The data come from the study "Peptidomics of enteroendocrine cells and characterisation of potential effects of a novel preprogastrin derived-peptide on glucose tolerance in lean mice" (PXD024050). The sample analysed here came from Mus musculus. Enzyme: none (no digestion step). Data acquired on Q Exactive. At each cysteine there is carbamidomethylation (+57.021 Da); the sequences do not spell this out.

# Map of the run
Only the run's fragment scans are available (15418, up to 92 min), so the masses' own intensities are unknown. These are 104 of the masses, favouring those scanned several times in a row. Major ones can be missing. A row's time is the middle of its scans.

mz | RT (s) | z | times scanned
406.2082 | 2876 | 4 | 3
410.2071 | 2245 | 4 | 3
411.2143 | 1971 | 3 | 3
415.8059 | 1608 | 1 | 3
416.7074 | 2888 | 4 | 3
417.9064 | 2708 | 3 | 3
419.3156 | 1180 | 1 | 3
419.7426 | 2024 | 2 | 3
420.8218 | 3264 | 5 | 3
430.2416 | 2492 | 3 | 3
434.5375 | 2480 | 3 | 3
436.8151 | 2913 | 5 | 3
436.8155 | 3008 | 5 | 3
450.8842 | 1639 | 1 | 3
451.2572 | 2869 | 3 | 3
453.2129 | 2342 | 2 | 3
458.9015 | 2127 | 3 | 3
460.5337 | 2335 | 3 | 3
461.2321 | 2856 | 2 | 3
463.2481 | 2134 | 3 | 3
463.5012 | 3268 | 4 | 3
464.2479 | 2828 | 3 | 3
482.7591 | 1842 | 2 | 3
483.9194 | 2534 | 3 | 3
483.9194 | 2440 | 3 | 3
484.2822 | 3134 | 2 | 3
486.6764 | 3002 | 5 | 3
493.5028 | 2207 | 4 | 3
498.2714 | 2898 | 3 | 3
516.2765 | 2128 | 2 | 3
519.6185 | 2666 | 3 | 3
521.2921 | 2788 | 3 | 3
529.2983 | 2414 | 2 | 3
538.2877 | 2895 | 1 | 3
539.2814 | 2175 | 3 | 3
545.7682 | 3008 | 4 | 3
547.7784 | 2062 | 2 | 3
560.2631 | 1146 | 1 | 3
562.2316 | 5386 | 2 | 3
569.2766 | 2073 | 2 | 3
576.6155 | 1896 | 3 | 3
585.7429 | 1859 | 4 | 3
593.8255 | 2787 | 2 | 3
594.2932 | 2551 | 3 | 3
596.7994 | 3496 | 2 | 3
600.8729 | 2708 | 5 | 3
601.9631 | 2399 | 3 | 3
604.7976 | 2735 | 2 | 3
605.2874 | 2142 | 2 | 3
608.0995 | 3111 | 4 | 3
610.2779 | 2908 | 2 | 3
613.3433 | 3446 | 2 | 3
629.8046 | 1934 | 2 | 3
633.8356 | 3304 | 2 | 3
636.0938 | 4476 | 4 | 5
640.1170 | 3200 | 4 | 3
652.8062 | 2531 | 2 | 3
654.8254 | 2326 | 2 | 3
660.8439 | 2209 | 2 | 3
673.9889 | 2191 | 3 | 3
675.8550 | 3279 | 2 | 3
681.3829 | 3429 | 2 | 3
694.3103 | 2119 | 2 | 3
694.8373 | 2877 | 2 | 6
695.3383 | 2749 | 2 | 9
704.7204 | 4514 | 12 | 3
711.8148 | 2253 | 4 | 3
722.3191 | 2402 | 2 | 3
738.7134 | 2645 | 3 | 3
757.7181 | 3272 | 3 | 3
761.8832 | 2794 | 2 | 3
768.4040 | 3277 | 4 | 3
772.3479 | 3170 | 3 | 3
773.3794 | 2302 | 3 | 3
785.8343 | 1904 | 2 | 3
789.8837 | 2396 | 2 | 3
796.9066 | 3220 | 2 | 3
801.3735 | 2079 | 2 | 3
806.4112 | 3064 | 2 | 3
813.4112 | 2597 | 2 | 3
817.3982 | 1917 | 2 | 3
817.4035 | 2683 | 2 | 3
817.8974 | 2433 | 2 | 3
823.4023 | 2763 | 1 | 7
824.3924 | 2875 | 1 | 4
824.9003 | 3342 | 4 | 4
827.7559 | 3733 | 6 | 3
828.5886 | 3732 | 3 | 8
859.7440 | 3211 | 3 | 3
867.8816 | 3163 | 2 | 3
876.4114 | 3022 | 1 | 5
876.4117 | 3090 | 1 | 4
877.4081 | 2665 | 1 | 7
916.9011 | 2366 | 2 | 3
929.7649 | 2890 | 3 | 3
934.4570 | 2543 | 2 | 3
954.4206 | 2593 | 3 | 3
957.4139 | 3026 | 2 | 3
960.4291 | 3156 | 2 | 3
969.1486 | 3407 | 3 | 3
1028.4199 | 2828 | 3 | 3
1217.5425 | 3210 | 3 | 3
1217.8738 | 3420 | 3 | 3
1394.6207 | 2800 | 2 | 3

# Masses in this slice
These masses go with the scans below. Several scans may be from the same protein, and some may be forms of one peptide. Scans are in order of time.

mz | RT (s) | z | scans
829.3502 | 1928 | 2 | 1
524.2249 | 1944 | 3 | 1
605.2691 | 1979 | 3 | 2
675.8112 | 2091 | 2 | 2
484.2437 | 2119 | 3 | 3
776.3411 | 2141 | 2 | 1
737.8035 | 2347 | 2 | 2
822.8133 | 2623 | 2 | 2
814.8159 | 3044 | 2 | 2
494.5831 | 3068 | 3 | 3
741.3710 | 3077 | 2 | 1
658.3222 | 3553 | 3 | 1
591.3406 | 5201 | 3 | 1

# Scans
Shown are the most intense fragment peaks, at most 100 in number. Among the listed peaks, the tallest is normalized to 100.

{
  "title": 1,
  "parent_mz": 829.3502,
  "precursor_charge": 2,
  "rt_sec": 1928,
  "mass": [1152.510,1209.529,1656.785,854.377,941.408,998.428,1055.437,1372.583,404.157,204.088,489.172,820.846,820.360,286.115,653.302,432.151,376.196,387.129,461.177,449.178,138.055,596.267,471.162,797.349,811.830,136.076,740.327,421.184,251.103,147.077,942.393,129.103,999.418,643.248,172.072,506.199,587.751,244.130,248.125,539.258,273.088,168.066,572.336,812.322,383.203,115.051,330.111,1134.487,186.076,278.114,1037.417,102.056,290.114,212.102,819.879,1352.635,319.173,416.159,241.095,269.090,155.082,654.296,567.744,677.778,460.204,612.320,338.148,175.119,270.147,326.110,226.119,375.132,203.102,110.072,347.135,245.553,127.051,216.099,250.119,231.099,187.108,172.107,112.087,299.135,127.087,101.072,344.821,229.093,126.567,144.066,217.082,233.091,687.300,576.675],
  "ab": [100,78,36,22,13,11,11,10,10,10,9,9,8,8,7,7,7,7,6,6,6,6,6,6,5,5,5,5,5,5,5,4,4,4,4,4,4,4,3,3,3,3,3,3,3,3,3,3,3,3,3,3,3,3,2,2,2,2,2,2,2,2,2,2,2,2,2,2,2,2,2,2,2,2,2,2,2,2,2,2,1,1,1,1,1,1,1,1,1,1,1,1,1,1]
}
Assignment: GGGNYGPGGSGGSGGYGGRS (almost certain)
From: Heterogeneous nuclear ribonucleoproteins A2/B1 (Hnrnpa2b1, O88569)
Explained peaks: 112.087 = Imm-R-NH3, 115.051 = b2, 127.087 = internal GP-CO, 136.076 = Imm-Y, 155.082 = internal GP, 172.072 = b3, 212.102 = internal GPG, 229.093 = internal GGN, 250.119 = internal NY-CO, 269.090 = b4-NH3, 278.114 = internal NY, 286.115 = b4, 299.135 = internal PGGS, 319.173 = y3, 376.196 = y4, 421.184 = a5, 432.151 = b5-NH3, 449.178 = b5, 489.172 = b6-NH3, 506.199 = b6, 539.258 = y5, 567.744 = y14-H2O(2+), 596.267 = y6, 643.248 = b8-NH3, 653.302 = y7, 740.327 = y8, 797.349 = y9, 820.360 = precursor-H2O(2+), 820.846 = precursor-NH3(2+), 854.377 = y10, 941.408 = y11, 998.428 = y12, 1055.437 = y13, 1134.487 = y14-H2O, 1152.510 = y14, 1209.529 = y15, 1372.583 = y16

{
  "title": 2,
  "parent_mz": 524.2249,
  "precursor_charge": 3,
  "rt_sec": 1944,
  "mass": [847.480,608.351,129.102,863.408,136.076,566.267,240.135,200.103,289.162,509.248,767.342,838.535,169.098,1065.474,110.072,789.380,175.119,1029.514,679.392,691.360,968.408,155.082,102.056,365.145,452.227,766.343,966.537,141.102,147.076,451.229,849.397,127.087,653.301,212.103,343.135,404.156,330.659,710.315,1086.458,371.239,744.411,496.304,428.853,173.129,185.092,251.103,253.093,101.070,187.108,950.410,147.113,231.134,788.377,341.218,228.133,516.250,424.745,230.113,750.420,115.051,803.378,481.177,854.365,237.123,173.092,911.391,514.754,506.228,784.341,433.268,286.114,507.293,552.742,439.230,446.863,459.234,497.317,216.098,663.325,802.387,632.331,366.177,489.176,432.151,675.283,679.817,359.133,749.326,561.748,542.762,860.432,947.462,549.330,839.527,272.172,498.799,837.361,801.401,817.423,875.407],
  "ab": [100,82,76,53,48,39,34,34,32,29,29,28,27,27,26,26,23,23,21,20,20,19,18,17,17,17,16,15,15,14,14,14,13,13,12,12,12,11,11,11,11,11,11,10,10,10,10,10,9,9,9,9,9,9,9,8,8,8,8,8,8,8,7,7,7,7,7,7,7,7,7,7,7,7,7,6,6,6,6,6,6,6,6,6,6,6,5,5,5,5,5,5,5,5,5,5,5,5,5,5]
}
Against scan 1, this peptide measures about 87.03 Da lighter. Recurring here: scan 1's b2 and b4. Shifted by that mass: that scan's y4 to 289.162 (y3 here), y5 to 452.227 (y4 here), y7 to 566.267 (y6 here), y8 to 653.301 (y7 here), y9 to 710.315 (y8 here).
Assignment: GGGNYGPGGSGGSGGYGGR (almost certain)
From: Heterogeneous nuclear ribonucleoproteins A2/B1 (Hnrnpa2b1, O88569)
Explained peaks: 115.051 = b2, 136.076 = Imm-Y, 175.119 = y1, 212.103 = internal GPG, 286.114 = b4, 289.162 = y3, 365.145 = internal SGGY, 432.151 = b5-NH3, 452.227 = y4, 489.176 = b6-NH3, 509.248 = y5, 552.742 = y14-H2O(2+), 561.748 = y14(2+), 566.267 = y6, 653.301 = y7, 710.315 = y8, 749.326 = y9-H2O, 767.342 = y9, 837.361 = y10-NH3, 854.365 = y10, 911.391 = y11, 950.410 = y12-H2O, 968.408 = y12, 1065.474 = y13

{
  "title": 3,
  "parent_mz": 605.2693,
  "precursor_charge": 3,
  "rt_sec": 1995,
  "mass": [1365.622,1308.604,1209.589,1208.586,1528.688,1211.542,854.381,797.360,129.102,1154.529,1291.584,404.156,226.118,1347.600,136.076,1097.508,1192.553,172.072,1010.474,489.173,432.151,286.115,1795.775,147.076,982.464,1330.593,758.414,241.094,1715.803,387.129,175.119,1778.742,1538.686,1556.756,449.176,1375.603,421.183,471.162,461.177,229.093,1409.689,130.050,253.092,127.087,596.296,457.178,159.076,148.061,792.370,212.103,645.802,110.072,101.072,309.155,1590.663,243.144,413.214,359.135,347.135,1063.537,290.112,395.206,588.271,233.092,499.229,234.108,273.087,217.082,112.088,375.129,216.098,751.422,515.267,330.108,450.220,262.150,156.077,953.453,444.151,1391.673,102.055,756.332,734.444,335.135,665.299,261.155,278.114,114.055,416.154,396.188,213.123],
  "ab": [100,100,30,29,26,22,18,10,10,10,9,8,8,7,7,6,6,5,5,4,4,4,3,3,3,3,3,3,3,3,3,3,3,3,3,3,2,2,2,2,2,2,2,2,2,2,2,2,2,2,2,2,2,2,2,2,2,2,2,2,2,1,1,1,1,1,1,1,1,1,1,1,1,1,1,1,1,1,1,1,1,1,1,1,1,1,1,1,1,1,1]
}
Against scan 1, the neutral mass is about 156.10 Da heavier. The peaks in common include that scan's b3, b4 and b5. Shifted by that mass: that scan's y9 to 953.453 (y10 here), y10 to 1010.474 (y11 here), y11 to 1097.508 (y12 here), y12 to 1154.529 (y13 here), y13 to 1211.542 (y14 here).
Assignment: GGGNYGPGGSGGSGGYGGRSR (almost certain)
From: Heterogeneous nuclear ribonucleoproteins A2/B1 (Hnrnpa2b1, O88569)
Explained peaks: 112.088 = Imm-R-NH3, 136.076 = Imm-Y, 172.072 = b3, 175.119 = y1, 212.103 = internal GPG, 229.093 = internal GGN, 262.150 = y2, 278.114 = internal NY, 286.115 = b4, 335.135 = internal GNY, 421.183 = a5, 432.151 = b5-NH3, 449.176 = b5, 489.173 = b6-NH3, 515.267 = y5-NH3, 645.802 = y15-H2O(2+), 756.332 = y17-NH3(2+), 792.370 = y8-NH3, 953.453 = y10, 1010.474 = y11, 1097.508 = y12, 1154.529 = y13, 1211.542 = y14, 1291.584 = y15-NH3, 1308.604 = y15, 1365.622 = y16, 1528.688 = y17

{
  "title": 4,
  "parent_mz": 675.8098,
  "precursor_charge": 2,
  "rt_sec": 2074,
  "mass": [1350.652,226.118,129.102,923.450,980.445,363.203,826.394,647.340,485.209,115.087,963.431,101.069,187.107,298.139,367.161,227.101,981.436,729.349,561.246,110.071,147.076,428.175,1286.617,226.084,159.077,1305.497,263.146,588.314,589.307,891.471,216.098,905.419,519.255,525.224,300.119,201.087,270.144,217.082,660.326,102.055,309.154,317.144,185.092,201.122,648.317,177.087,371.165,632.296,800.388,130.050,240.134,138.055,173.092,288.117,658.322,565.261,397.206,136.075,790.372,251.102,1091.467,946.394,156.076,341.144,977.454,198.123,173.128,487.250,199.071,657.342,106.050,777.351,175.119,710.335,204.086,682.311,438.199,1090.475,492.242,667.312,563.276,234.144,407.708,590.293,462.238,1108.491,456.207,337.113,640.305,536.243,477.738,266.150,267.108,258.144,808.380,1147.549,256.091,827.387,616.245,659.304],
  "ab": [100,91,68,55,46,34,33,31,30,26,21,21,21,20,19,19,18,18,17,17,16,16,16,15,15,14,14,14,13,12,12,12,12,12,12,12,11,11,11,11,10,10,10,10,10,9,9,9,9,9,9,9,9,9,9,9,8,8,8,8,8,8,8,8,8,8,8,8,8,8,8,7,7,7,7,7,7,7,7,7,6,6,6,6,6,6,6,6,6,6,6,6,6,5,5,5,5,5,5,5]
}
Assignment: NQQPSNYGPMKS (highly likely)
From: Heterogeneous nuclear ribonucleoproteins A2/B1 (Hnrnpa2b1, O88569)
Explained peaks: 101.069 = Imm-Q, 106.050 = y1, 136.075 = Imm-Y, 226.084 = b2-NH3, 234.144 = y2, 371.165 = b3, 462.238 = y4, 519.255 = y5, 682.311 = y6, 963.431 = y9-NH3, 980.445 = y9, 1090.475 = y10-H2O, 1091.467 = y10-NH3, 1108.491 = y10
Apparently also in the isolation window: SDPQPPPAPEASAS, charge 2, m/z 675.81; its peaks: 177.087 = y2, 300.119 = b3, 428.175 = b4, 525.224 = b5, 561.246 = y6, 790.372 = b8, 826.394 = y9

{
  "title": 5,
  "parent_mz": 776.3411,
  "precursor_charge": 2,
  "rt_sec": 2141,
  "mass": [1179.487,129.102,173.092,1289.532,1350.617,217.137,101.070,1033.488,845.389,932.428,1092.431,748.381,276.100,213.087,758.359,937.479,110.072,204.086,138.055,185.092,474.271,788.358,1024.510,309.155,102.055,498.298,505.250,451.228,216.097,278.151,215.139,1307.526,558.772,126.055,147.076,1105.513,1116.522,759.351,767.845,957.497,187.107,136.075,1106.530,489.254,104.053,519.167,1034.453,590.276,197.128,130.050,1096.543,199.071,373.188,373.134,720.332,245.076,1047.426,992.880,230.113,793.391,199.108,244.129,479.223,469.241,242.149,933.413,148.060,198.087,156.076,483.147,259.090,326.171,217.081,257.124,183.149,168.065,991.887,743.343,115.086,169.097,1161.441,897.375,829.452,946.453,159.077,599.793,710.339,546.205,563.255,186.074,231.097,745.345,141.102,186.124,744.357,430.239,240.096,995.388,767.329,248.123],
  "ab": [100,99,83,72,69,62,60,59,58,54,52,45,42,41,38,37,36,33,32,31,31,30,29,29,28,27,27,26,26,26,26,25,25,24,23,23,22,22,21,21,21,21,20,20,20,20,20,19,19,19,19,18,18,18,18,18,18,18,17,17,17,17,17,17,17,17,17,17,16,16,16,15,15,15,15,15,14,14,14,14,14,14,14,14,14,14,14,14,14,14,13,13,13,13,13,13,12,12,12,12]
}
Assignment: MLQSCSGPTCRTPG (almost certain)
From: N-acetylglucosamine-6-sulfatase (Gns, Q8BFR4)
Explained peaks: 101.070 = Imm-Q, 104.053 = Imm-M, 173.092 = y2, 217.137 = a2, 373.188 = b3, 430.239 = y4, 590.276 = y5, 767.329 = precursor-H2O(2+), 788.358 = y7, 845.389 = y8, 932.428 = y9, 1179.487 = y11, 1289.532 = y12-H2O, 1307.526 = y12

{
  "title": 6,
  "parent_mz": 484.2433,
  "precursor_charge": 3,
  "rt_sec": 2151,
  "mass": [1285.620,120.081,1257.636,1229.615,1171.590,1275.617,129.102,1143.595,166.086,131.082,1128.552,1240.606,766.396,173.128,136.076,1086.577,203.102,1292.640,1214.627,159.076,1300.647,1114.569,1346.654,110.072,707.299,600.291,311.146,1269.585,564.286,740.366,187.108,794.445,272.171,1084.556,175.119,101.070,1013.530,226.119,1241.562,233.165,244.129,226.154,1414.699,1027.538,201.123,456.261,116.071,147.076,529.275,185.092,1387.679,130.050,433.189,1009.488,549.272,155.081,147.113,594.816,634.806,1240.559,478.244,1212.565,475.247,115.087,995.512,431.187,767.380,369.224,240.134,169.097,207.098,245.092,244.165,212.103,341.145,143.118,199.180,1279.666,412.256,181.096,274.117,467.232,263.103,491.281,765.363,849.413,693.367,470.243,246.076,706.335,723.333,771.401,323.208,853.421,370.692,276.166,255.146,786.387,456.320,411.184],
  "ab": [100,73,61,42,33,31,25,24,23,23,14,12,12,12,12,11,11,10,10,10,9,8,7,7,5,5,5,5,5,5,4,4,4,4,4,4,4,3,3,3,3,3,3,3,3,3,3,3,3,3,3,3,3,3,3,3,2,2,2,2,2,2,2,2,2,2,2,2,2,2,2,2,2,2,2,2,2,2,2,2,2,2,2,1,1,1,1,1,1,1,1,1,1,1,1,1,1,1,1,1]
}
Assignment: no reliable match

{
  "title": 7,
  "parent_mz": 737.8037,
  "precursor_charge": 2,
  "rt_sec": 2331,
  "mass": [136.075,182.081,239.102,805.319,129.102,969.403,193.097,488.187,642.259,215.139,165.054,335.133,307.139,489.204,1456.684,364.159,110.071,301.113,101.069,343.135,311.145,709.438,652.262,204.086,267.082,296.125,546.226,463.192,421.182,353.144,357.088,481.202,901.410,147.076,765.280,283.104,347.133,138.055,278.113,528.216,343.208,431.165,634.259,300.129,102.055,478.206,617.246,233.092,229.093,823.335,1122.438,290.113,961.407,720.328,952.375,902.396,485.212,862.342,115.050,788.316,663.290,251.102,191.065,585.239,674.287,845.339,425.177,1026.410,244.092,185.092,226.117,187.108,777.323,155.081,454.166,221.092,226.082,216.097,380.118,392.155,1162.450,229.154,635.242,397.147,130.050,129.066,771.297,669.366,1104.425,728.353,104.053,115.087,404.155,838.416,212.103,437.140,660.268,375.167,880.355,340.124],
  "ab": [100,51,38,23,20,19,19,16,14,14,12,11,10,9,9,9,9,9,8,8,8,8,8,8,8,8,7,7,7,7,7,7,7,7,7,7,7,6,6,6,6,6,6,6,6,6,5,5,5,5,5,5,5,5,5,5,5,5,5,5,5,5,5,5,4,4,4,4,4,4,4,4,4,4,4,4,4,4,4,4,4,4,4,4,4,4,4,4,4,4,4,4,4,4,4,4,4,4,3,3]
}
Assignment: GGYGGGGPGYGNQGGGY (almost certain)
From: Heterogeneous nuclear ribonucleoproteins A2/B1 (Hnrnpa2b1, O88569) (or a close relative)
Explained peaks: 101.069 = Imm-Q, 115.050 = b2, 136.075 = Imm-Y, 155.081 = internal GP, 182.081 = y1, 212.103 = internal GGP, 221.092 = y2-H2O, 229.093 = internal GGGG, 239.102 = y2, 278.113 = b3, 296.125 = y3, 300.129 = internal GNQ, 307.139 = a4, 335.133 = b4, 353.144 = y4, 364.159 = a5, 375.167 = internal GPGY, 392.155 = b5, 431.165 = b6-H2O, 463.192 = internal YGNQ, 481.202 = y5, 488.187 = b7-H2O, 489.204 = internal PGYGN, 585.239 = b8-H2O, 635.242 = y7-NH3, 642.259 = b9-H2O, 652.262 = y7, 660.268 = b9, 805.319 = b10-H2O, 823.335 = b10, 862.342 = b11-H2O, 880.355 = b11, 952.375 = y10-NH3, 969.403 = y10, 1162.450 = b14-NH3

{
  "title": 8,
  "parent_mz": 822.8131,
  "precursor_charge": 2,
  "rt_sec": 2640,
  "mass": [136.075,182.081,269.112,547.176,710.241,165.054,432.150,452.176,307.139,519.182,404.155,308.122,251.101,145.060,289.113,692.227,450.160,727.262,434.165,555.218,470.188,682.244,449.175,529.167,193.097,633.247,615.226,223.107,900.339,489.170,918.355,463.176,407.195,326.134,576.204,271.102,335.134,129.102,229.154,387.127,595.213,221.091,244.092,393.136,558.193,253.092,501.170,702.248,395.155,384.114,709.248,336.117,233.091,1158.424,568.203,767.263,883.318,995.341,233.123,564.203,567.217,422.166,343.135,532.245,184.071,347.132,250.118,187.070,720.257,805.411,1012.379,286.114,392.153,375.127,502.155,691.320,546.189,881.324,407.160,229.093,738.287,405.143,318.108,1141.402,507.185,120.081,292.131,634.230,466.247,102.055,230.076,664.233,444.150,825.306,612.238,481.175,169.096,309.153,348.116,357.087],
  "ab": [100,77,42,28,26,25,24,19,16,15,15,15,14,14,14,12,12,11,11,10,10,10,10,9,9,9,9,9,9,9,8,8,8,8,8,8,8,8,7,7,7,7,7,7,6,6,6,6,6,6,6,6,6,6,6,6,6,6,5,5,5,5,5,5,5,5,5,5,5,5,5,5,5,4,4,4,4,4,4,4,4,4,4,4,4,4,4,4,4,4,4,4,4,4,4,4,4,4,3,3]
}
Assignment: GGGYDNYGGGNYGSGSY (almost certain)
From: Heterogeneous nuclear ribonucleoproteins A2/B1 (Hnrnpa2b1, O88569)
Explained peaks: 136.075 = Imm-Y, 145.060 = internal GS, 182.081 = y1, 193.097 = internal GY-CO, 221.091 = internal GY, 229.093 = internal GGN, 230.076 = internal DN, 251.101 = y2-H2O, 269.112 = y2, 286.114 = internal GGGN, 289.113 = internal GSGS, 307.139 = a4, 308.122 = y3-H2O, 326.134 = y3, 335.134 = b4, 336.117 = internal GYD, 392.153 = internal NYGG, 393.136 = internal YDN, 395.155 = y4-H2O, 422.166 = a5, 432.150 = b5-H2O, 450.160 = b5, 452.176 = y5-H2O, 470.188 = y5, 546.189 = b6-H2O, 547.176 = b6-NH3, 564.203 = b6, 633.247 = y6, 709.248 = b7-H2O, 710.241 = b7-NH3, 727.262 = b7, 767.263 = b8-NH3, 900.339 = y10-H2O, 918.355 = y10, 995.341 = b11-NH3, 1012.379 = b11

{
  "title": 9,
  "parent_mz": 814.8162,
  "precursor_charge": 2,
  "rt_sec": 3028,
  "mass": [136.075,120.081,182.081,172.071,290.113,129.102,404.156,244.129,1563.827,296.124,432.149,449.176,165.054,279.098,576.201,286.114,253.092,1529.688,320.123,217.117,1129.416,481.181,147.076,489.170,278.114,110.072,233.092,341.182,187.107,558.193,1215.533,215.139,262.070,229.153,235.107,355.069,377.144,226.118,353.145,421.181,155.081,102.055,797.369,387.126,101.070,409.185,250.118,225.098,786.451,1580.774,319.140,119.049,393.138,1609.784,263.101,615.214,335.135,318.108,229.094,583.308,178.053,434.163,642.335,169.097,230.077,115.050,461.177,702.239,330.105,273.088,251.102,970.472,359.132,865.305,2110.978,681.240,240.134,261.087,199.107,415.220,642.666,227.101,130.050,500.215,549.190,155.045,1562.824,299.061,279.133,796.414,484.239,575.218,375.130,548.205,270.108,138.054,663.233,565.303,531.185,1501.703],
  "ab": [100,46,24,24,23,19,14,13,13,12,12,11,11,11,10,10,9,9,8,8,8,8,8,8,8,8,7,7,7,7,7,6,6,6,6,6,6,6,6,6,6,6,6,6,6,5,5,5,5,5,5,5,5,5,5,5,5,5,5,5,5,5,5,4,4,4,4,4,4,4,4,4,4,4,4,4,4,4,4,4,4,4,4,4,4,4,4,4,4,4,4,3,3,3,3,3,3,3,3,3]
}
Assignment: GGGNYGSGSYNDFGNY (almost certain)
From: Heterogeneous nuclear ribonucleoproteins A2/B1 (Hnrnpa2b1, O88569)
Explained peaks: 115.050 = b2, 120.081 = Imm-F, 136.075 = Imm-Y, 172.071 = b3, 182.081 = y1, 229.094 = internal GGN, 278.114 = y2-H2O, 279.098 = y2-NH3, 286.114 = b4, 296.124 = y2, 319.140 = internal FGN, 320.123 = internal DFG, 335.135 = y3-H2O, 353.145 = y3, 377.144 = internal NDF, 393.138 = internal YND, 421.181 = a5, 432.149 = b5-NH3, 449.176 = b5, 489.170 = b6-NH3, 500.215 = y4, 575.218 = b7-H2O, 576.201 = b7-NH3, 1129.416 = b12

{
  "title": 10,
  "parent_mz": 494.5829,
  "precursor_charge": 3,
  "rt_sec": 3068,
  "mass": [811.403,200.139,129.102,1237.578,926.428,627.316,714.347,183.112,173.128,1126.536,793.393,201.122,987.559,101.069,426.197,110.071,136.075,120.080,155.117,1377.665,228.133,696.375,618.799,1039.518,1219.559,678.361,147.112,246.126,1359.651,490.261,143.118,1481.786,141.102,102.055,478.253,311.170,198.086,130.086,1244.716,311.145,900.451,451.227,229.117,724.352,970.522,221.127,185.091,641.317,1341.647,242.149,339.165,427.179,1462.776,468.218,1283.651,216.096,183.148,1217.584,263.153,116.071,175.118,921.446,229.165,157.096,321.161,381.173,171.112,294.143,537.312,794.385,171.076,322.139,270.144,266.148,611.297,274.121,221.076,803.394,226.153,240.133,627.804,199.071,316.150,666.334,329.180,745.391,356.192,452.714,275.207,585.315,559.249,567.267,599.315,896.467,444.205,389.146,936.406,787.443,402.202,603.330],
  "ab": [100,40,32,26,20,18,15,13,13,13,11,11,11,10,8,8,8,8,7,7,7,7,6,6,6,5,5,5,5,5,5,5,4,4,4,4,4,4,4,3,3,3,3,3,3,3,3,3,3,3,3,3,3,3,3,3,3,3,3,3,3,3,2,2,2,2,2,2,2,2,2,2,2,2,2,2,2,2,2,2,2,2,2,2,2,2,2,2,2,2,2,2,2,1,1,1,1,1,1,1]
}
Assignment: NLQSLDPSHRISD (almost certain)
From: Cholecystokinin (Cck, P09240)
Explained peaks: 101.069 = Imm-Q, 110.071 = Imm-H, 157.096 = internal PS-CO, 173.128 = internal SL-CO, 183.112 = internal SL-H2O, 185.091 = internal PS, 198.086 = internal QS-H2O, 200.139 = a2, 201.122 = internal SL, 216.096 = internal QS, 221.076 = y2, 228.133 = b2, 229.117 = internal LD, 242.149 = internal LQ, 311.170 = internal LQS-H2O, 316.150 = y3-H2O, 329.180 = internal LQS, 339.165 = b3-NH3, 356.192 = b3, 426.197 = b4-NH3, 444.205 = internal QSLD, 478.253 = internal PSHR, 490.261 = y4, 618.799 = y11-H2O(2+), 627.316 = y5, 627.804 = y11(2+), 666.334 = b12-NH3(2+), 678.361 = internal PSHRIS, 714.347 = y6, 793.393 = y7-H2O, 794.385 = y7-NH3, 811.403 = y7, 926.428 = y8, 1039.518 = y9, 1126.536 = y10, 1237.578 = y11-NH3

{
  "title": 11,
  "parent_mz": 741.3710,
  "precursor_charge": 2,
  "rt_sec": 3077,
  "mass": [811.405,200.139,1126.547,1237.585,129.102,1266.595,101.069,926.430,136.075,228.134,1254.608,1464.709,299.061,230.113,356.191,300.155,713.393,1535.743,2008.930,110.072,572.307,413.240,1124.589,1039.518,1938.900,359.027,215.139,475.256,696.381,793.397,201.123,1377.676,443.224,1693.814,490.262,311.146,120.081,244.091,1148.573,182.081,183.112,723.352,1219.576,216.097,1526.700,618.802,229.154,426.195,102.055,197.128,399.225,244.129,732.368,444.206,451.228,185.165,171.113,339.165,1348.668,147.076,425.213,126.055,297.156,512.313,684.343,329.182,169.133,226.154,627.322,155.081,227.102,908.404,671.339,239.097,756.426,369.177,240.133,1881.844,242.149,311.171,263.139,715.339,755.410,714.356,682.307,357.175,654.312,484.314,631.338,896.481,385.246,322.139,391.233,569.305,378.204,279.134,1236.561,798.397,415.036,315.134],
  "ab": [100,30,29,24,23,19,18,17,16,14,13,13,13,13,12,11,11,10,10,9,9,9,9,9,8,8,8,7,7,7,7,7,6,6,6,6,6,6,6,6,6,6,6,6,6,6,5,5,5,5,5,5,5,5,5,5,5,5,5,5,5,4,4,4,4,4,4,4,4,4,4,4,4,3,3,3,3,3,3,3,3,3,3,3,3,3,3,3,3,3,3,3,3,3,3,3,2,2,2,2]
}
The same neutral mass as scan 10, in a different charge state and at about the same time. Shared peaks include that scan's b3, y4, y5, y6, y7, y8, y9 and y10.
Assignment: NLQSLDPSHRISD (almost certain)
From: Cholecystokinin (Cck, P09240)
Explained peaks: 110.072 = Imm-H, 183.112 = internal SL-H2O, 200.139 = a2, 201.123 = internal SL, 216.097 = internal QS, 228.134 = b2, 242.149 = internal LQ, 311.171 = internal LQS-H2O, 329.182 = internal LQS, 339.165 = b3-NH3, 356.191 = b3, 425.213 = b4-H2O, 426.195 = b4-NH3, 443.224 = b4, 444.206 = internal QSLD, 490.262 = y4, 618.802 = y11-H2O(2+), 627.322 = y5, 631.338 = b11(2+), 654.312 = b6-NH3, 671.339 = b6, 684.343 = y12(2+), 714.356 = y6, 732.368 = precursor-H2O(2+), 793.397 = y7-H2O, 811.405 = y7, 926.430 = y8, 1039.518 = y9, 1126.547 = y10, 1148.573 = b10, 1237.585 = y11-NH3, 1254.608 = y11

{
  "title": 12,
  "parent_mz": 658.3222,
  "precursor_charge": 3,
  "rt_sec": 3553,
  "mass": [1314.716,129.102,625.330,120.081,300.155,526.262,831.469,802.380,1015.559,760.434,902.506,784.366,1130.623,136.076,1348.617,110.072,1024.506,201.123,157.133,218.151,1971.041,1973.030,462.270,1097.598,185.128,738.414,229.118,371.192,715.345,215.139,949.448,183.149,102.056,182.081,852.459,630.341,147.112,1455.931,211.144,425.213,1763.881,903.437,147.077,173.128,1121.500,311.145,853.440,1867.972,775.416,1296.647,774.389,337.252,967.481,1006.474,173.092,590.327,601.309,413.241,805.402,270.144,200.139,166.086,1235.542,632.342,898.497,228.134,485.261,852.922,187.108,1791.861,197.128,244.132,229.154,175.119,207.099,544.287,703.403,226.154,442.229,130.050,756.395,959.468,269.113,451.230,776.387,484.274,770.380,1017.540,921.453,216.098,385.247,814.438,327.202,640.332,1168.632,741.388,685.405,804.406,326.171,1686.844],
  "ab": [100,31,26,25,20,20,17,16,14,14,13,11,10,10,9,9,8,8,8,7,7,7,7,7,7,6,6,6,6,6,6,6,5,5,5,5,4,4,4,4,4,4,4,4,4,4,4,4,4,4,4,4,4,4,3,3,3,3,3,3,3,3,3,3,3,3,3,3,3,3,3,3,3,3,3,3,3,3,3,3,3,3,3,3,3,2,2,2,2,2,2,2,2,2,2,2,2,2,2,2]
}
Assignment: RSVGGSGGGSFGDNLVTRSY (almost certain)
From: Prelamin-A/C (Lmna, P48678)
Explained peaks: 120.081 = Imm-F, 136.076 = Imm-Y, 182.081 = y1, 269.113 = y2, 327.202 = internal NLV, 425.213 = y3, 442.229 = internal DNLV, 526.262 = y4, 544.287 = b6, 601.309 = b7, 625.330 = y5, 715.345 = b9, 738.414 = y6, 774.389 = a10, 784.366 = b10-H2O, 802.380 = b10, 852.459 = y7, 852.922 = b18(2+), 921.453 = a11, 949.448 = b11, 967.481 = y8, 1006.474 = b12, 1024.506 = y9, 1121.500 = b13, 1235.542 = b14, 1348.617 = b15, 1686.844 = b18-H2O, 1763.881 = a19, 1791.861 = b19

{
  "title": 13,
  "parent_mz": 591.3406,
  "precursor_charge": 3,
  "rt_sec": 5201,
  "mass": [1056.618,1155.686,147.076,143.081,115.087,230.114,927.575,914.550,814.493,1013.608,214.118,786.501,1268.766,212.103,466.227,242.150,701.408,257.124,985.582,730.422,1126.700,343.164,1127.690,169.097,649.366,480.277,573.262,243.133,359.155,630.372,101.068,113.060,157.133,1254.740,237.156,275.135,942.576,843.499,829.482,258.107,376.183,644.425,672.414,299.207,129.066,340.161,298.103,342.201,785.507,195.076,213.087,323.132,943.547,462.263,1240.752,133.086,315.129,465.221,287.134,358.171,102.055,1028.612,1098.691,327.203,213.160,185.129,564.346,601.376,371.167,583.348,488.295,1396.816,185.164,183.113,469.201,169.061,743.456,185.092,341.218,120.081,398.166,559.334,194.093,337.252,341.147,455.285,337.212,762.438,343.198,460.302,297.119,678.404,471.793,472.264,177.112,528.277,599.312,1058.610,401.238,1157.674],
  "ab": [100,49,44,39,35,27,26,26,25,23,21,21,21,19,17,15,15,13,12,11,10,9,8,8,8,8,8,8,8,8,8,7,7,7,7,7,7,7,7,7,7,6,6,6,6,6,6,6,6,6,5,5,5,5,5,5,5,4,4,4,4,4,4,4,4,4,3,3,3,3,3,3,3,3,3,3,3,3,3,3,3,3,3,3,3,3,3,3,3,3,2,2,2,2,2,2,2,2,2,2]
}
Assignment: AAAIFRAILEVLQTQGA (almost certain)
From: Triokinase/FMN cyclase (Tkfc, Q8VC30)
Explained peaks: 102.055 = Imm-E, 115.087 = a2, 120.081 = Imm-F, 129.066 = y2-H2O, 143.081 = b2, 147.076 = y2, 157.133 = internal AI-CO, 185.129 = internal AI, 185.164 = internal VL-CO, 212.103 = internal QT-H2O, 213.160 = internal VL, 214.118 = b3, 230.114 = internal QT, 242.150 = internal LQ, 243.133 = internal LE, 257.124 = y3-H2O, 258.107 = y3-NH3, 275.135 = y3, 287.134 = internal TQG, 299.207 = a4, 327.203 = b4, 341.218 = internal VLQ, 342.201 = b7-H2O(2+), 343.198 = internal LQT, 358.171 = y4-H2O, 359.155 = y4-NH3, 376.183 = y4, 455.285 = b9-H2O(2+), 488.295 = internal AIFR, 599.312 = y6-H2O, 630.372 = b6, 701.408 = b7, 786.501 = a8, 814.493 = b8, 927.575 = b9, 1056.618 = b10, 1127.690 = a11, 1155.686 = b11, 1268.766 = b12

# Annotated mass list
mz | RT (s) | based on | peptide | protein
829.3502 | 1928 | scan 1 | GGGNYGPGGSGGSGGYGGRS | Hnrnpa2b1
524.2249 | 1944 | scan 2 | GGGNYGPGGSGGSGGYGGR | Hnrnpa2b1
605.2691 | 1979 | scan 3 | GGGNYGPGGSGGSGGYGGRSR | Hnrnpa2b1
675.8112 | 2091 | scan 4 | NQQPSNYGPMKS | Hnrnpa2b1
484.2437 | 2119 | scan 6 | not assigned | -
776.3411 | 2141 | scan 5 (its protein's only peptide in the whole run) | MLQSCSGPTCRTPG | Gns (rests on one peptide)
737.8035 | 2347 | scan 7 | GGYGGGGPGYGNQGGGY | Hnrnpa2b1 (or a close relative)
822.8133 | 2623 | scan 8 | GGGYDNYGGGNYGSGSY | Hnrnpa2b1
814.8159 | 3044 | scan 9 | GGGNYGSGSYNDFGNY | Hnrnpa2b1
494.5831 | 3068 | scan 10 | NLQSLDPSHRISD | Cck
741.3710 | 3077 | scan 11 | NLQSLDPSHRISD | Cck
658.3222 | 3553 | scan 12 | RSVGGSGGGSFGDNLVTRSY | Lmna
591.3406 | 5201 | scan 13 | AAAIFRAILEVLQTQGA | Tkfc

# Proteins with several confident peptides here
- Scans 1, 2, 3, 4, 7, 8 and 9: 7 peptides of Heterogeneous nuclear ribonucleoproteins A2/B1 (Hnrnpa2b1, O88569). These scans cover residues 267-318 and 332-352 of its 353 residues. 1 of the peptides could also come from a close relative.